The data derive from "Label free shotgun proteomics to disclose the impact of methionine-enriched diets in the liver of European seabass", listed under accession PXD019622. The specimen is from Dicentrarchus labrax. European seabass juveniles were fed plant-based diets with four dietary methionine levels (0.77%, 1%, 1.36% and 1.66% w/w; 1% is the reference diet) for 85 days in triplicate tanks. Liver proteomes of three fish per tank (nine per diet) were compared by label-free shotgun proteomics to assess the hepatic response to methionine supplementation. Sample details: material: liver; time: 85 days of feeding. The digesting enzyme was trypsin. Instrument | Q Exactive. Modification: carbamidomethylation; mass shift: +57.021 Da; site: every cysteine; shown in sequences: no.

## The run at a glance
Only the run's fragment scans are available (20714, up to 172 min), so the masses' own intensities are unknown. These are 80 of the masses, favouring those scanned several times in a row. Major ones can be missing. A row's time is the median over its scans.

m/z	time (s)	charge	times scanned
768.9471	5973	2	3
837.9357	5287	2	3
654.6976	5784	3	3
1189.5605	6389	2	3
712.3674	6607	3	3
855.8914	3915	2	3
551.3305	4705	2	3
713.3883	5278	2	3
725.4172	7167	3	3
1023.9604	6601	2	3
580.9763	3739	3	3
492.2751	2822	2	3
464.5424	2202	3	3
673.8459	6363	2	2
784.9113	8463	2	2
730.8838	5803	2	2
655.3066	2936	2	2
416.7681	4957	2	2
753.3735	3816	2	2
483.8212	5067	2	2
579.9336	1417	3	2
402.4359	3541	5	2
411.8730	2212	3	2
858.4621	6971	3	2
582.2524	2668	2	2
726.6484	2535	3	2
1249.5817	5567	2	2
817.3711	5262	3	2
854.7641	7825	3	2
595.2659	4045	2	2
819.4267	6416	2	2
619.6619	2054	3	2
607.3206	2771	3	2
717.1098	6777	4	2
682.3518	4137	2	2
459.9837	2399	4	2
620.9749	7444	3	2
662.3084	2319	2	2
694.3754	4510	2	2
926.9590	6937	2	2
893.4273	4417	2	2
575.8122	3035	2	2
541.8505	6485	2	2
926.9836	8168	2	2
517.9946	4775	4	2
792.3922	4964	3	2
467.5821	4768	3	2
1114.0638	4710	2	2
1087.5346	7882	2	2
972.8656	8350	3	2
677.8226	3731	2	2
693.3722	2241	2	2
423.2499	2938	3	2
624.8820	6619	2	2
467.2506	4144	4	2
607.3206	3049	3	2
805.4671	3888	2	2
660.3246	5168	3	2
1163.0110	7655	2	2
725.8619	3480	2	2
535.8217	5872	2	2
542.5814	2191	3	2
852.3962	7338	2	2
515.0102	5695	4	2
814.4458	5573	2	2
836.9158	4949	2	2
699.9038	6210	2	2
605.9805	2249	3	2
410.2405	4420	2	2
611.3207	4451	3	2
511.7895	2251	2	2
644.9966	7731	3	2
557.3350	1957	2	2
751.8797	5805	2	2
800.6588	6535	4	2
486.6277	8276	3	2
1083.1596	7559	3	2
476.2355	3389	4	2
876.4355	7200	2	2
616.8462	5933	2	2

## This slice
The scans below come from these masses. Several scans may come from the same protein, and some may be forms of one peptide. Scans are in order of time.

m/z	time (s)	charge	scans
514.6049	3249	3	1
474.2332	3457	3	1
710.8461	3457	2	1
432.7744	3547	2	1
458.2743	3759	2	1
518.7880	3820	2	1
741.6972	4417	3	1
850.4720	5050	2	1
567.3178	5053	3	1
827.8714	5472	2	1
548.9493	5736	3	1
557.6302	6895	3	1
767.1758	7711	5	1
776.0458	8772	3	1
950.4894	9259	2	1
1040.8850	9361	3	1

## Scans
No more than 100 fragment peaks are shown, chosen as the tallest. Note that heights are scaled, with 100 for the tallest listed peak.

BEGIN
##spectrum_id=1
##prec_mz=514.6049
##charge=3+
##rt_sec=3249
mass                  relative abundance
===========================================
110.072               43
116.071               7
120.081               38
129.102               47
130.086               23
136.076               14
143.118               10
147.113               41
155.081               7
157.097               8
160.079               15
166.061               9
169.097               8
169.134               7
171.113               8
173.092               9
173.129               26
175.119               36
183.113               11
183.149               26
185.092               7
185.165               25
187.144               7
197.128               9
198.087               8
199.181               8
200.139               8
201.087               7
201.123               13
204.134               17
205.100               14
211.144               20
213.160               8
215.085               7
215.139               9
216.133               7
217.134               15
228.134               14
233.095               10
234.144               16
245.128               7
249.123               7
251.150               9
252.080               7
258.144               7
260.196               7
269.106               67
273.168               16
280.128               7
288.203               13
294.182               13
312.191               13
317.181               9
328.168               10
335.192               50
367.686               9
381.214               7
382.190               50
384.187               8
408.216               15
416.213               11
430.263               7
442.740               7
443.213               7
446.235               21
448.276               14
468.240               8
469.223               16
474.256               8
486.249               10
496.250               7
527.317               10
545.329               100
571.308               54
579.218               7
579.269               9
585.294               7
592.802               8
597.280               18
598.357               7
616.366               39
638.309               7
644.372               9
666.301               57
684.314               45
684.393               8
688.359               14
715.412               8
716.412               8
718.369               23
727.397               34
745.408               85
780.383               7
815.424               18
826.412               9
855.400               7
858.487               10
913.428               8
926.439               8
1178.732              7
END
Candidates: {"MHISQSIEAPLTSK": "99%"}
Assignments: 147.113 = y1 | 234.144 = y2 | 335.192 = y3 | 448.276 = y4 | 545.329 = y5 | 273.168 = y5²⁺ | 616.366 = y6 | 745.408 = y7 | 858.487 = y8 | 269.106 = b2 | 382.190 = b3 | 469.223 = b4 | 597.280 = b5 | 684.314 = b6 | 926.439 = b8 | 129.102 = y1-H2O | 130.086 = y1-NH3 | 216.133 = y2-H2O | 317.181 = y3-H2O | 430.263 = y4-H2O | 527.317 = y5-H2O | 598.357 = y6-H2O | 727.397 = y7-H2O | 579.269 = b5-H2O | 666.301 = b6-H2O | 169.097 = AP internal | 173.092 = EA-CO internal | 173.129 = IS-CO internal | 183.113 = IS-H2O internal | 183.149 = PL-CO internal | 187.144 = LT-CO internal | 197.128 = LT-H2O internal | 201.087 = EA internal | 201.123 = IS internal | 211.144 = PL internal | 215.139 = LT internal | 251.150 = HI internal | 294.182 = PLT-H2O internal | 312.191 = PLT internal | 416.213 = ISQS internal | 110.072 = Imm-H

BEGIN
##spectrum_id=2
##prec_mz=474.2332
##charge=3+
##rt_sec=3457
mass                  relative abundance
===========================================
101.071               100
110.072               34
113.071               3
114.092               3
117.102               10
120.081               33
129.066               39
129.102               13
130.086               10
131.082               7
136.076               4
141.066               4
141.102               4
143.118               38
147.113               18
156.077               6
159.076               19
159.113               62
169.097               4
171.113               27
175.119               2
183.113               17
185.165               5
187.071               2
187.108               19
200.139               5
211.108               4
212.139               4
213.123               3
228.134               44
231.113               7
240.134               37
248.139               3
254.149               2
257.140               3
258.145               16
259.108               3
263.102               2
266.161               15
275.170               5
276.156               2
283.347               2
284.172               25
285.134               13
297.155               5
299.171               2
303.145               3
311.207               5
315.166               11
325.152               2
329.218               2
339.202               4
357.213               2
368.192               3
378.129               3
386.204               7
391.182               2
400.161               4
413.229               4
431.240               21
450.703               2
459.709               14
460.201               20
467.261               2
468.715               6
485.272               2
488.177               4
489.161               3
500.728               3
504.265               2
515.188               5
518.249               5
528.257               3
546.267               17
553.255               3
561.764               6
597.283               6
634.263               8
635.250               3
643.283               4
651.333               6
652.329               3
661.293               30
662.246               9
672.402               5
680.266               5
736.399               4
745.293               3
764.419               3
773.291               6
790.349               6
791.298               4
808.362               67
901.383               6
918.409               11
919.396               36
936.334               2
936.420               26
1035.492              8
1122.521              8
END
Candidates: {"GAVASVQFDDFHK": "99%"}
Assignments: 147.113 = y1 | 284.172 = y2 | 431.240 = y3 | 546.267 = y4 | 661.293 = y5 | 808.362 = y6 | 936.420 = y7 | 468.715 = y7²⁺ | 1035.492 = y8 | 518.249 = y8²⁺ | 1122.521 = y9 | 561.764 = y9²⁺ | 597.283 = y10²⁺ | 129.066 = b2 | 228.134 = b3 | 299.171 = b4 | 386.204 = b5 | 485.272 = b6 | 129.102 = y1-H2O | 130.086 = y1-NH3 | 266.161 = y2-H2O | 413.229 = y3-H2O | 528.257 = y4-H2O | 643.283 = y5-H2O | 790.349 = y6-H2O | 918.409 = y7-H2O | 919.396 = y7-NH3 | 459.709 = y7-H2O²⁺ | 460.201 = y7-NH3²⁺ | 553.255 = y9-NH3²⁺ | 368.192 = b5-H2O | 467.261 = b6-H2O | 101.071 = a2 | 200.139 = a3 | 131.082 = AS-CO internal | 141.066 = AS-H2O internal | 143.118 = AV-CO internal | 159.076 = AS internal | 159.113 = SV-CO internal | 169.097 = SV-H2O internal | 171.113 = AV internal | 187.108 = SV internal | 240.134 = VAS-H2O internal | 257.140 = FH-CO internal | 258.145 = VAS internal | 263.102 = FD internal | 285.134 = FH internal | 297.155 = SVQ-H2O internal | 315.166 = SVQ internal | 357.213 = VASV internal | 378.129 = FDD internal | 400.161 = DFH internal | 515.188 = DDFH internal | 110.072 = Imm-H | 120.081 = Imm-F

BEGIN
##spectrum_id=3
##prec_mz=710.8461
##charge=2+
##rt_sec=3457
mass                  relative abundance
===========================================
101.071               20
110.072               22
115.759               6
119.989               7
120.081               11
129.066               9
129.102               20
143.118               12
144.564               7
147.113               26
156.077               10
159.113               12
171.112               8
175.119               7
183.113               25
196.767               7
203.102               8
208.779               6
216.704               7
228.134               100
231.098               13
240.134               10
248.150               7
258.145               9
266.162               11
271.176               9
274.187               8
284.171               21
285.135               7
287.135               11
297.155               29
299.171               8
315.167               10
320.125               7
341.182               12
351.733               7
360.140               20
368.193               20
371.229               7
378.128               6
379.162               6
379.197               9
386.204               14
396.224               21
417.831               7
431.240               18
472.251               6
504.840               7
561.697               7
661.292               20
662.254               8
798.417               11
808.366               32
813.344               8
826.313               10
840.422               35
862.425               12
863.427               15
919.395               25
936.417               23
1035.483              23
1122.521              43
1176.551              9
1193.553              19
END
Same neutral mass as scan 2, at another charge and at about the same time. Shared peaks include scan 2's y1, y2, y3, y5, y6, y7, y8 and y9.
Candidates: {"GAVASVQFDDFHK": "99%"}
Assignments: 147.113 = y1 | 284.171 = y2 | 431.240 = y3 | 661.292 = y5 | 808.366 = y6 | 936.417 = y7 | 1035.483 = y8 | 1122.521 = y9 | 1193.553 = y10 | 129.066 = b2 | 228.134 = b3 | 299.171 = b4 | 386.204 = b5 | 129.102 = y1-H2O | 266.162 = y2-H2O | 919.395 = y7-NH3 | 368.193 = b5-H2O | 101.071 = a2 | 271.176 = a4 | 143.118 = AV-CO internal | 171.112 = AV internal | 240.134 = VAS-H2O internal | 258.145 = VAS internal | 285.135 = FH internal | 297.155 = SVQ-H2O internal | 315.167 = SVQ internal | 378.128 = FDD internal | 110.072 = Imm-H | 120.081 = Imm-F

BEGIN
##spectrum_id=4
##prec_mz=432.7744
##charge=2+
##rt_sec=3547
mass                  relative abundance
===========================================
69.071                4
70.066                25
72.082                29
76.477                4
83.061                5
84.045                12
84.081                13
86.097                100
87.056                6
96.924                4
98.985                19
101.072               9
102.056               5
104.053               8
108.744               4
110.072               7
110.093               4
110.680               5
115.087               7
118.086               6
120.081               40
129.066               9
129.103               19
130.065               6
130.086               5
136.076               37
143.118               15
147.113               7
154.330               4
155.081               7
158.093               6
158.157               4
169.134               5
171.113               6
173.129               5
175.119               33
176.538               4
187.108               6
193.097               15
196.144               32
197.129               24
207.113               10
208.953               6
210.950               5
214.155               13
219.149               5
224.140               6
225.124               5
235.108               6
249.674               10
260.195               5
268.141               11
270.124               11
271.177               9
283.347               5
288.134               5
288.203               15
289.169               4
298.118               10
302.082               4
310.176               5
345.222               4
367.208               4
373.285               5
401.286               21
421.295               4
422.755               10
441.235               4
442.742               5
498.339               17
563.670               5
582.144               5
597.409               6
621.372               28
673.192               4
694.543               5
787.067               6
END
Candidates: {"(pyro)-QRVPLLR": "98%"}
Assignments: 175.119 = y1 | 288.203 = y2 | 401.286 = y3 | 498.339 = y4 | 249.674 = y4²⁺ | 597.409 = y5 | 268.141 = b2 | 367.208 = b3 | 158.093 = y1-NH3 | 271.177 = y2-NH3 | 84.045 = a1 | 70.066 = Imm-P | 72.082 = Imm-V | 86.097 = Imm-L/I | 101.072 = Imm-Q

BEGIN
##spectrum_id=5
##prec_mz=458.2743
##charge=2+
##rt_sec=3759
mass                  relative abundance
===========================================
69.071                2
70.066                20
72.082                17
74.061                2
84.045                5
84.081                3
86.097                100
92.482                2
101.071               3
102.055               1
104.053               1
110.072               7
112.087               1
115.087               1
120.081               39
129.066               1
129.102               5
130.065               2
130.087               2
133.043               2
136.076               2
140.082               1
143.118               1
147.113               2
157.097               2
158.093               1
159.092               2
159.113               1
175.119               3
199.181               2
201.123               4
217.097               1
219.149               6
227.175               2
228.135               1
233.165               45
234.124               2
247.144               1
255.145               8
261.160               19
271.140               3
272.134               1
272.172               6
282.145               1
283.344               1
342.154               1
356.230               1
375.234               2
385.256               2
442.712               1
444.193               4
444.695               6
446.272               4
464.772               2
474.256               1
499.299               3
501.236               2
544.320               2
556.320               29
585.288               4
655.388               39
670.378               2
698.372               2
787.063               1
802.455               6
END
Candidates: {"IFVGNLPR": "99%"}
Assignments: 175.119 = y1 | 272.172 = y2 | 385.256 = y3 | 499.299 = y4 | 556.320 = y5 | 655.388 = y6 | 802.455 = y7 | 261.160 = b2 | 158.093 = y1-NH3 | 255.145 = y2-NH3 | 233.165 = a2 | 129.102 = VG-CO internal | 157.097 = VG internal | 219.149 = FV-CO internal | 228.135 = NL internal | 247.144 = FV internal | 271.140 = VGN internal | 70.066 = Imm-P | 72.082 = Imm-V | 86.097 = Imm-L/I | 112.087 = Imm-R-NH3 | 120.081 = Imm-F

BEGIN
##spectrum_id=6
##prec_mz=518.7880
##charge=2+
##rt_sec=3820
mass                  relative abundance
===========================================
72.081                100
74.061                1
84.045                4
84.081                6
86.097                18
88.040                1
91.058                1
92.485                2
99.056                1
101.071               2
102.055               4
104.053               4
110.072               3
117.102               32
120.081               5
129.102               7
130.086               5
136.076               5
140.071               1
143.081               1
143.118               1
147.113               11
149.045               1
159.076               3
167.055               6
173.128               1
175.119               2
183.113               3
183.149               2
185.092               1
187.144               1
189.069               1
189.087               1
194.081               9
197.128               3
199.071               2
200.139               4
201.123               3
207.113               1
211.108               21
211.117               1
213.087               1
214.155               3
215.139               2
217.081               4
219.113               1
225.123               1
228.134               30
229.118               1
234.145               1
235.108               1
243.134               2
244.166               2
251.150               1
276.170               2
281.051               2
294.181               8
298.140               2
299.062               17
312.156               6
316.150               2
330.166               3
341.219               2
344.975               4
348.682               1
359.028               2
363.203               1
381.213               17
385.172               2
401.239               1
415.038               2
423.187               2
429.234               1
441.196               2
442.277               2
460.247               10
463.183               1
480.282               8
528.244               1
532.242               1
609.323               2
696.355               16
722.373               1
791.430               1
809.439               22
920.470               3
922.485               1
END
Candidates: {"VQLSEVSFK": "99%"}
Assignments: 147.113 = y1 | 294.181 = y2 | 381.213 = y3 | 480.282 = y4 | 609.323 = y5 | 696.355 = y6 | 348.682 = y6²⁺ | 809.439 = y7 | 228.134 = b2 | 341.219 = b3 | 129.102 = y1-H2O | 130.086 = y1-NH3 | 276.170 = y2-H2O | 363.203 = y3-H2O | 791.430 = y7-H2O | 920.470 = y8-NH3 | 460.247 = y8-H2O²⁺ | 211.108 = b2-NH3 | 200.139 = a2 | 173.128 = LS-CO internal | 183.113 = LS-H2O internal | 189.087 = SE-CO internal | 199.071 = SE-H2O internal | 201.123 = LS internal | 207.113 = SF-CO internal | 217.081 = SE internal | 229.118 = EV internal | 235.108 = SF internal | 298.140 = SEV-H2O internal | 312.156 = LSE-H2O internal | 316.150 = SEV internal | 330.166 = LSE internal | 429.234 = LSEV internal | 72.081 = Imm-V | 84.045 = Imm-E-H2O | 84.081 = Imm-K-NH3 | 86.097 = Imm-L/I | 101.071 = Imm-Q | 102.055 = Imm-E | 120.081 = Imm-F

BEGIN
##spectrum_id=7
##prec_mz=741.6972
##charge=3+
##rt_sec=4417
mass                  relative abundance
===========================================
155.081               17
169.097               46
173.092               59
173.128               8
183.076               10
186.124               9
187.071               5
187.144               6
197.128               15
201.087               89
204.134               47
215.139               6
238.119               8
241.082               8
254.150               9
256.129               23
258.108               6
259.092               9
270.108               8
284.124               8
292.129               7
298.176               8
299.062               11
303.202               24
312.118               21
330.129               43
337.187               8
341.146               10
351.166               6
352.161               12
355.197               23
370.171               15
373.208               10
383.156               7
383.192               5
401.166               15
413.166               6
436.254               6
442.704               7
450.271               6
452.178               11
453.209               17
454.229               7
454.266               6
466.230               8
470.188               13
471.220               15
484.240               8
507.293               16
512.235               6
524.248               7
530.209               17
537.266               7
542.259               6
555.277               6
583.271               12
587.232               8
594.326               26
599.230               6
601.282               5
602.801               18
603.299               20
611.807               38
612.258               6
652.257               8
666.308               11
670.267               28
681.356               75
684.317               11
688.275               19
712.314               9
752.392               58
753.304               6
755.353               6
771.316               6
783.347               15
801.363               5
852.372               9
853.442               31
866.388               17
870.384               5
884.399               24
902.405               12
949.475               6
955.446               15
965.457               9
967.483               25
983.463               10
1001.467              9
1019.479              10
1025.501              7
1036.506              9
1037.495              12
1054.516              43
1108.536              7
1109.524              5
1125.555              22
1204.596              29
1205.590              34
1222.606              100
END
Candidates: {"AEEAEGTITVPASNTASSGFVGK": "99%"}
Assignments: 204.134 = y2 | 303.202 = y3 | 450.271 = y4 | 507.293 = y5 | 254.150 = y5²⁺ | 594.326 = y6 | 681.356 = y7 | 752.392 = y8 | 853.442 = y9 | 967.483 = y10 | 1054.516 = y11 | 1125.555 = y12 | 1222.606 = y13 | 611.807 = y13²⁺ | 201.087 = b2 | 330.129 = b3 | 401.166 = b4 | 530.209 = b5 | 587.232 = b6 | 688.275 = b7 | 801.363 = b8 | 902.405 = b9 | 186.124 = y2-H2O | 949.475 = y10-H2O | 1036.506 = y11-H2O | 1037.495 = y11-NH3 | 1108.536 = y12-NH3 | 1204.596 = y13-H2O | 1205.590 = y13-NH3 | 602.801 = y13-H2O²⁺ | 603.299 = y13-NH3²⁺ | 183.076 = b2-H2O | 312.118 = b3-H2O | 383.156 = b4-H2O | 670.267 = b7-H2O | 783.347 = b8-H2O | 884.399 = b9-H2O | 983.463 = b10-H2O | 173.092 = a2 | 169.097 = PA internal | 187.071 = EG internal | 187.144 = TI-CO internal | 197.128 = VP internal | 215.139 = TI internal | 238.119 = PAS-H2O internal | 241.082 = EE-H2O internal | 256.129 = PAS internal | 258.108 = AEG internal | 259.092 = EE internal | 292.129 = SGF internal | 298.176 = TVP internal | 355.197 = VPAS internal | 370.171 = PASN internal | 373.208 = GTIT internal | 471.220 = PASNT internal | 542.259 = PASNTA internal

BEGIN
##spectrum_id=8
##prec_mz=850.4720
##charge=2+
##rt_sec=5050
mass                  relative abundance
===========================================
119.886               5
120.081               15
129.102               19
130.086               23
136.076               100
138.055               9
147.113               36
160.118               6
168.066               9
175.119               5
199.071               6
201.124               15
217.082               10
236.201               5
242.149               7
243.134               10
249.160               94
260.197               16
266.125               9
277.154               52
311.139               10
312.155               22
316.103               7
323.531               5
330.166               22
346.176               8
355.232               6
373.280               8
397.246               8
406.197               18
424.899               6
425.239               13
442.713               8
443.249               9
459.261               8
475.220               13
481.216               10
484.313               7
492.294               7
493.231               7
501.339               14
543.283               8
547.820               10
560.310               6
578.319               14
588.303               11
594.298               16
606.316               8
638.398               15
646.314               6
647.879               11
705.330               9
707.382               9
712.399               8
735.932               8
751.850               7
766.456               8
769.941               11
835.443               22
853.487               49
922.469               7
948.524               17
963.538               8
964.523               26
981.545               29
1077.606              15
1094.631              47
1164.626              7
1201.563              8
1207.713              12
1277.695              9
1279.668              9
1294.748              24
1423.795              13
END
Candidates: {"YLESLLQSQHQLIK": "99%"}
Assignments: 147.113 = y1 | 260.197 = y2 | 373.280 = y3 | 501.339 = y4 | 638.398 = y5 | 766.456 = y6 | 853.487 = y7 | 981.545 = y8 | 1094.631 = y9 | 547.820 = y9²⁺ | 1207.713 = y10 | 1294.748 = y11 | 647.879 = y11²⁺ | 1423.795 = y12 | 712.399 = y12²⁺ | 277.154 = b2 | 406.197 = b3 | 493.231 = b4 | 606.316 = b5 | 129.102 = y1-H2O | 130.086 = y1-NH3 | 484.313 = y4-NH3 | 963.538 = y8-H2O | 964.523 = y8-NH3 | 1077.606 = y9-NH3 | 475.220 = b4-H2O | 588.303 = b5-H2O | 249.160 = a2 | 578.319 = a5 | 199.071 = ES-H2O internal | 201.124 = SL internal | 217.082 = ES internal | 242.149 = LQ internal | 243.134 = LE internal | 266.125 = QH internal | 312.155 = LES-H2O internal | 330.166 = LES internal | 355.232 = LLQ internal | 443.249 = LESL internal | 481.216 = QSQH internal | 492.294 = HQLI internal | 136.076 = Imm-Y

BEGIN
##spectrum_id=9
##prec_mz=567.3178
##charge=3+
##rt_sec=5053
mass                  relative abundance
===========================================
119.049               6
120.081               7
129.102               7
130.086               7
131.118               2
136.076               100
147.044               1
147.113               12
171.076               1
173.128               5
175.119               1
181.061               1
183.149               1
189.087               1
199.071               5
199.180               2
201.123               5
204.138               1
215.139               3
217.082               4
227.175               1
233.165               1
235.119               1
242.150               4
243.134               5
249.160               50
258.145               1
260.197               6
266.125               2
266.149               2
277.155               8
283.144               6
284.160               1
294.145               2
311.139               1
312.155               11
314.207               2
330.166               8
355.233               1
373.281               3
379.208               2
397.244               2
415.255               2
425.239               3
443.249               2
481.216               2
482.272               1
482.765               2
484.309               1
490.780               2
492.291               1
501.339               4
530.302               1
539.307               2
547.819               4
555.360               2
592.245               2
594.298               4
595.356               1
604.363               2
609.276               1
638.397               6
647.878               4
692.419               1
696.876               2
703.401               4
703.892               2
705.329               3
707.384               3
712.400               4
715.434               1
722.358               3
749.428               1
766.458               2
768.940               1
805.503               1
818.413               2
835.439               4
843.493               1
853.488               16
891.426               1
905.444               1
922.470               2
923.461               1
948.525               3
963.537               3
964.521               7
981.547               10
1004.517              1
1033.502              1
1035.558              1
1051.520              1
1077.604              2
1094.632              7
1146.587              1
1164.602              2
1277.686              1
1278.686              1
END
The same neutral mass as scan 8, at another charge and at about the same time. The peaks in common include that scan's y5, y6, y7, y8, y9, y9²⁺, y11²⁺ and y12²⁺.
Candidates: {"YLESLLQSQHQLIK": "99%"}
Assignments: 147.113 = y1 | 260.197 = y2 | 373.281 = y3 | 501.339 = y4 | 638.397 = y5 | 766.458 = y6 | 853.488 = y7 | 981.547 = y8 | 1094.632 = y9 | 547.819 = y9²⁺ | 604.363 = y10²⁺ | 647.878 = y11²⁺ | 712.400 = y12²⁺ | 768.940 = y13²⁺ | 277.155 = b2 | 129.102 = y1-H2O | 130.086 = y1-NH3 | 484.309 = y4-NH3 | 749.428 = y6-NH3 | 963.537 = y8-H2O | 964.521 = y8-NH3 | 482.272 = y8-H2O²⁺ | 482.765 = y8-NH3²⁺ | 1077.604 = y9-NH3 | 539.307 = y9-NH3²⁺ | 595.356 = y10-H2O²⁺ | 703.892 = y12-NH3²⁺ | 249.160 = a2 | 173.128 = SL-CO internal | 189.087 = ES-CO internal | 199.071 = ES-H2O internal | 199.180 = LL-CO internal | 201.123 = SL internal | 215.139 = LE-CO internal | 217.082 = ES internal | 227.175 = LL internal | 242.150 = LQ internal | 243.134 = LE internal | 266.125 = QH internal | 312.155 = LES-H2O internal | 314.207 = SLL internal | 330.166 = LES internal | 355.233 = LLQ internal | 379.208 = HQL internal | 443.249 = LESL internal | 481.216 = QSQH internal | 492.291 = HQLI internal | 136.076 = Imm-Y

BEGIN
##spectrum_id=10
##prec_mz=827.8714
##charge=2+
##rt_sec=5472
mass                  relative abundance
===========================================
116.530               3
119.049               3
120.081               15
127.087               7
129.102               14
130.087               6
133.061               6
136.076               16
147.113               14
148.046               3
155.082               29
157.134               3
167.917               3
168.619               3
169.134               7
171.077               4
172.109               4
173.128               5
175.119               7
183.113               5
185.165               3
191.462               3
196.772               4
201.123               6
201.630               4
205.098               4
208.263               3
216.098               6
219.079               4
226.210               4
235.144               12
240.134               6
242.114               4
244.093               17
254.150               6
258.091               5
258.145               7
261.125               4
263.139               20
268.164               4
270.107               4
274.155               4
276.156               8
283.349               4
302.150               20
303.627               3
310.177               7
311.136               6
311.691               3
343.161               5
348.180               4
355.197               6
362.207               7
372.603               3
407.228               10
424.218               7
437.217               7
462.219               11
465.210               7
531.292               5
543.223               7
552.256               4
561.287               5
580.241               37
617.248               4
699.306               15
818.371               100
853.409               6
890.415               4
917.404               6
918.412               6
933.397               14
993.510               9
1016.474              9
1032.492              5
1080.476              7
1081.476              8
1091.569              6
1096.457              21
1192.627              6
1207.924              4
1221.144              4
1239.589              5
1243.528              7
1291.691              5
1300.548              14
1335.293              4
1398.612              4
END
Candidates: {"SGLPGFYDPCVGEEK": "98%"}
Assignments: 147.113 = y1 | 276.156 = y2 | 462.219 = y4 | 561.287 = y5 | 818.371 = y7 | 933.397 = y8 | 1096.457 = y9 | 1243.528 = y10 | 1300.548 = y11 | 699.306 = y12²⁺ | 258.145 = b3 | 355.197 = b4 | 129.102 = y1-H2O | 130.087 = y1-NH3 | 240.134 = b3-H2O | 268.164 = GLP internal | 302.150 = PGF internal | 465.210 = PGFY internal | 543.223 = PCVGE internal | 580.241 = PGFYD internal | 120.081 = Imm-F | 136.076 = Imm-Y

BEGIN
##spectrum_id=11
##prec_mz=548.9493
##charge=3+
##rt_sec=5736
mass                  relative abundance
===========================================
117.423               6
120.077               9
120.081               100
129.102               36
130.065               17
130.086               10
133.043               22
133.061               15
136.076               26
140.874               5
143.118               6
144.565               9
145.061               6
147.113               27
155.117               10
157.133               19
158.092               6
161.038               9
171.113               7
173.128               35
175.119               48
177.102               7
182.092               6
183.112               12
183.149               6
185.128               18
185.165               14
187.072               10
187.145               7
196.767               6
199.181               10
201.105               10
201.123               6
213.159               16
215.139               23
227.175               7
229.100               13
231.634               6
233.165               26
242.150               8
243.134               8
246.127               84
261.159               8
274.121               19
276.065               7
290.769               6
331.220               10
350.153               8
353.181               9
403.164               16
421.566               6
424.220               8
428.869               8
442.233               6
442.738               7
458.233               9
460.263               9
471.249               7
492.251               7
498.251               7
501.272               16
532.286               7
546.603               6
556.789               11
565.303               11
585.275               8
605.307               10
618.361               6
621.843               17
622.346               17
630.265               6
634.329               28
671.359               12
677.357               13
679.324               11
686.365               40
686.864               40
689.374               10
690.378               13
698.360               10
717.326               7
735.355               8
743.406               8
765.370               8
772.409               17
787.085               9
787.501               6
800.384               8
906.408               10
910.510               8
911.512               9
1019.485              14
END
Candidates: {"CLELQALLEDERR": "99%"}
Assignments: 175.119 = y1 | 331.220 = y2 | 460.263 = y3 | 501.272 = y8²⁺ | 565.303 = y9²⁺ | 621.843 = y10²⁺ | 686.365 = y11²⁺ | 274.121 = b2 | 403.164 = b3 | 158.092 = y1-NH3 | 800.384 = y6-NH3 | 556.789 = y9-NH3²⁺ | 677.357 = y11-H2O²⁺ | 133.043 = a1 | 246.127 = a2 | 471.249 = LLED internal | 622.346 = y10²⁺ iso1 | 686.864 = y11²⁺ iso1

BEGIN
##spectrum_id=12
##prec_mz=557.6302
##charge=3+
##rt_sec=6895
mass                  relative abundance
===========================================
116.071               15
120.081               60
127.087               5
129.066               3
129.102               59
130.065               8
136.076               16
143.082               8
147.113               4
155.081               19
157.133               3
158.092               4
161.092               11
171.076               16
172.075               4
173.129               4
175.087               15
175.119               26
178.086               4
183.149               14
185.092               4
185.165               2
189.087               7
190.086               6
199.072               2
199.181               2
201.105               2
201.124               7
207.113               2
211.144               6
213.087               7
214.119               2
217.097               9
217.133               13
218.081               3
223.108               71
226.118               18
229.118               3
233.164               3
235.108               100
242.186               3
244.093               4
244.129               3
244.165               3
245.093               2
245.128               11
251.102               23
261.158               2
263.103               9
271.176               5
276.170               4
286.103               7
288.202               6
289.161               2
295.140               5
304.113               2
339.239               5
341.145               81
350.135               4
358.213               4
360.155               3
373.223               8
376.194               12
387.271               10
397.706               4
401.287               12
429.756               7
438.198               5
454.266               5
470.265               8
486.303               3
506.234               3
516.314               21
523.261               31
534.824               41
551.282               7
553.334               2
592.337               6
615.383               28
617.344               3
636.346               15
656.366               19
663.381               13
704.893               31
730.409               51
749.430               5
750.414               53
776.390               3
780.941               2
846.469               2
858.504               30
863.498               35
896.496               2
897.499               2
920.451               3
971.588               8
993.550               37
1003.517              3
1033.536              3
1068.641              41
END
Candidates: {"DFPGADPLKDVEVLR": "99%"}
Assignments: 175.119 = y1 | 288.202 = y2 | 387.271 = y3 | 516.314 = y4 | 615.383 = y5 | 730.409 = y6 | 858.504 = y7 | 429.756 = y7²⁺ | 971.588 = y8 | 1068.641 = y9 | 534.824 = y9²⁺ | 592.337 = y10²⁺ | 656.366 = y12²⁺ | 704.893 = y13²⁺ | 470.265 = y13³⁺ | 263.103 = b2 | 360.155 = b3 | 158.092 = y1-NH3 | 271.176 = y2-NH3 | 245.093 = b2-H2O | 235.108 = a2 | 226.118 = PGA internal | 244.093 = GAD internal | 339.239 = PLK internal | 341.145 = PGAD internal | 438.198 = PGADP internal | 454.266 = DPLK internal | 551.282 = PGADPL internal | 553.334 = PLKDV internal | 120.081 = Imm-F

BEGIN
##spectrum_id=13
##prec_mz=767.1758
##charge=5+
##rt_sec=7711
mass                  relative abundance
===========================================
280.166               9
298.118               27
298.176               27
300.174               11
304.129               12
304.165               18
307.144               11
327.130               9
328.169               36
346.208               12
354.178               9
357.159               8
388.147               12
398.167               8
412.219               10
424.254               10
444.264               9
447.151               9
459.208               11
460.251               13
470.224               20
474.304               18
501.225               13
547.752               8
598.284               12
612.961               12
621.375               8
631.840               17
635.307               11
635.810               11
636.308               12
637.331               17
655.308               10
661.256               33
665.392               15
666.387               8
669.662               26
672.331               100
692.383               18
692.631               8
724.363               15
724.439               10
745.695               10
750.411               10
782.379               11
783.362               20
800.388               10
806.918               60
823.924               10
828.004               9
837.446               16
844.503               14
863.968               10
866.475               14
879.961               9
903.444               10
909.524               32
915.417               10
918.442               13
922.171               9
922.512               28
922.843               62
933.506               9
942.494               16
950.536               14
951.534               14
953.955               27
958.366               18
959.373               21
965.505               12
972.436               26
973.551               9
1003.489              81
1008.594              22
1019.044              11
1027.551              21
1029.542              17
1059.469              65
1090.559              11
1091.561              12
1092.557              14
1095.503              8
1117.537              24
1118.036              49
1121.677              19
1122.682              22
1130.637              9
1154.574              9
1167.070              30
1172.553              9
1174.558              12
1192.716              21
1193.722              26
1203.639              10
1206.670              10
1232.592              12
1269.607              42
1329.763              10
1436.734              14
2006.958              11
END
Candidates: {"AFITHAGSHGLFEGLCHAVPMVMVPISGDQPDNAQK": "90%"}
Assignments: 346.208 = y3 | 460.251 = y4 | 672.331 = y6 | 800.388 = y7 | 915.417 = y8 | 972.436 = y9 | 1059.469 = y10 | 1172.553 = y11 | 1269.607 = y12 | 635.307 = y12²⁺ | 1092.557 = b11 | 918.442 = b17²⁺ | 953.955 = b18²⁺ | 636.308 = b18³⁺ | 1003.489 = b19²⁺ | 1117.537 = b21²⁺ | 1167.070 = b22²⁺ | 1232.592 = b23²⁺ | 655.308 = y6-NH3 | 782.379 = y7-H2O | 783.362 = y7-NH3 | 280.166 = PIS-H2O internal | 298.176 = PIS internal | 327.130 = PDN internal | 328.169 = VPM internal | 388.147 = SGDQ internal | 398.167 = GDQP internal | 459.208 = PMVM internal | 470.224 = PISGD internal | 598.284 = PISGDQ internal | 635.810 = y12²⁺ iso1 | 1118.036 = b21²⁺ iso1

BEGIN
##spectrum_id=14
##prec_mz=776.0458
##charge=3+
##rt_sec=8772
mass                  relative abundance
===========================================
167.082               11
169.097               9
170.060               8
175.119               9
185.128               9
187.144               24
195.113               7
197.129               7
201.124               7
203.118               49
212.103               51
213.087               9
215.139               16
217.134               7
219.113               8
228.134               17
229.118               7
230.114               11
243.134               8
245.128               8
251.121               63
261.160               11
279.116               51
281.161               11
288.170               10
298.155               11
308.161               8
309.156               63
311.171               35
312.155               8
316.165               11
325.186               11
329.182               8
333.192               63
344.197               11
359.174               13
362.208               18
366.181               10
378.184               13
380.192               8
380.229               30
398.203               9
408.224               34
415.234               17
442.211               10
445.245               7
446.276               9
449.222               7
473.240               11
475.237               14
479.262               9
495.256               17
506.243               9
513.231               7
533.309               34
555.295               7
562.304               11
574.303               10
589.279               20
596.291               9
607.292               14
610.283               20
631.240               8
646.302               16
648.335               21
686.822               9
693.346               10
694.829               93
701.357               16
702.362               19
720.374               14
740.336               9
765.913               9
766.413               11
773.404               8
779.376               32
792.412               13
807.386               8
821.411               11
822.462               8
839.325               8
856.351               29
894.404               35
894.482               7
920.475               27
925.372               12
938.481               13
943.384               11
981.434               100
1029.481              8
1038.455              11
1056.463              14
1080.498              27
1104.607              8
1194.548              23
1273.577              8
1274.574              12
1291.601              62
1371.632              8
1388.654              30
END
Candidates: {"FMVQTIFAPPNVSDMDSLWK": "99%"}
Assignments: 333.192 = y2 | 446.276 = y3 | 533.309 = y4 | 648.335 = y5 | 779.376 = y6 | 894.404 = y7 | 981.434 = y8 | 1080.498 = y9 | 1194.548 = y10 | 1291.601 = y11 | 646.302 = y11²⁺ | 1388.654 = y12 | 694.829 = y12²⁺ | 279.116 = b2 | 378.184 = b3 | 506.243 = b4 | 607.292 = b5 | 720.374 = b6 | 938.481 = b8 | 316.165 = y2-NH3 | 1273.577 = y11-H2O | 1274.574 = y11-NH3 | 1371.632 = y12-NH3 | 589.279 = b5-H2O | 702.362 = b6-H2O | 920.475 = b8-H2O | 251.121 = a2 | 169.097 = AP internal | 187.144 = TI-CO internal | 195.113 = PP internal | 197.129 = TI-H2O internal | 201.124 = SL internal | 212.103 = PN internal | 215.139 = TI internal | 219.113 = FA internal | 228.134 = VQ internal | 230.114 = QT internal | 261.160 = IF internal | 309.156 = PPN internal | 311.171 = PNV internal | 329.182 = VQT internal | 344.197 = TIF-H2O internal | 359.174 = MVQ internal | 362.208 = TIF internal | 380.192 = APPN internal | 398.203 = PNVS internal | 408.224 = PPNV internal | 495.256 = PPNVS internal | 513.231 = PNVSD internal | 610.283 = PPNVSD internal

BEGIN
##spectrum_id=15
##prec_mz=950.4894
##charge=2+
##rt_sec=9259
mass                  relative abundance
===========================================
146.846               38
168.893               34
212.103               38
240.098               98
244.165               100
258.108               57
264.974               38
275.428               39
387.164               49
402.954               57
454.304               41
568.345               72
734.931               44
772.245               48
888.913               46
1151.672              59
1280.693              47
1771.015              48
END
Candidates: {"(ac)-AGSFSQELEDLLNPLPK": "90%"}
Assignments: 244.165 = y2 | 454.304 = y4 | 568.345 = y5 | 1151.672 = y10 | 1280.693 = y11 | 258.108 = b3 | 240.098 = b3-H2O | 387.164 = b4-H2O | 212.103 = NP internal

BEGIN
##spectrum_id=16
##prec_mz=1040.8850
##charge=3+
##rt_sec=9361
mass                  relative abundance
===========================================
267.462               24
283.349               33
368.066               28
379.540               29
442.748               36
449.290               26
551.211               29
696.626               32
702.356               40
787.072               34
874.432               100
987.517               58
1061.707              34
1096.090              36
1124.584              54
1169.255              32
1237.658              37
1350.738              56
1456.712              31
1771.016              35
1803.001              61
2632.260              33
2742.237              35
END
Candidates: {"GIAEFIVMAADAEPLEIILHLPLLCEDK": "90%"}
Assignments: 551.211 = y4 | 874.432 = y7 | 987.517 = y8 | 1124.584 = y9 | 1237.658 = y10 | 1350.738 = y11 | 1803.001 = y15

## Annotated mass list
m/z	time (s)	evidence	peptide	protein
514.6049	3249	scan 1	MHISQSIEAPLTSK	dnajc11a
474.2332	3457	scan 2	GAVASVQFDDFHK	mvp
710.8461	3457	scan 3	GAVASVQFDDFHK	mvp
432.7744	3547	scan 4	(pyro)-QRVPLLR	anxa11a
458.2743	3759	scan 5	IFVGNLPR	RNA binding motif protein 4.3 (A0A8C4ITC2)
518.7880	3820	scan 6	VQLSEVSFK	hexb
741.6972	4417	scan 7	AEEAEGTITVPASNTASSGFVGK	glucuronosyltransferase (A0A8P4GFE8)
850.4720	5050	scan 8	YLESLLQSQHQLIK	snx1a
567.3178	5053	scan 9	YLESLLQSQHQLIK	snx1a
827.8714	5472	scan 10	SGLPGFYDPCVGEEK	dnajc11a
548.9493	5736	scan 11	CLELQALLEDERR	slmapa
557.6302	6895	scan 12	DFPGADPLKDVEVLR	anxa11a
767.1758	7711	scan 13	AFITHAGSHGLFEGLCHAVPMVMVPISGDQPDNAQK	glucuronosyltransferase (A0A8P4GFE8)
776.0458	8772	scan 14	FMVQTIFAPPNVSDMDSLWK	VAPA
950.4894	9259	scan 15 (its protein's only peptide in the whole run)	(ac)-AGSFSQELEDLLNPLPK	Protein AATF (A0A8C4E712) (rests on one peptide)
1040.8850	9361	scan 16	GIAEFIVMAADAEPLEIILHLPLLCEDK	snu13b

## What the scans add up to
- Scans 1 and 10: 2 peptides of DnaJ homolog subfamily C member 11 (dnajc11a, A0A8C4GPD8). These scans cover residues 162-175 and 509-523 of its 559 residues.
- Scans 4 and 12: 2 peptides of Annexin (anxa11a, A0A8C4GN54). These scans cover residues 261-275 and 299-305 of its 570 residues.
- Scans 7 and 13: 2 peptides of glucuronosyltransferase (LOC127363941, A0A8P4GFE8). These scans cover residues 41-63 and 401-436 of its 557 residues.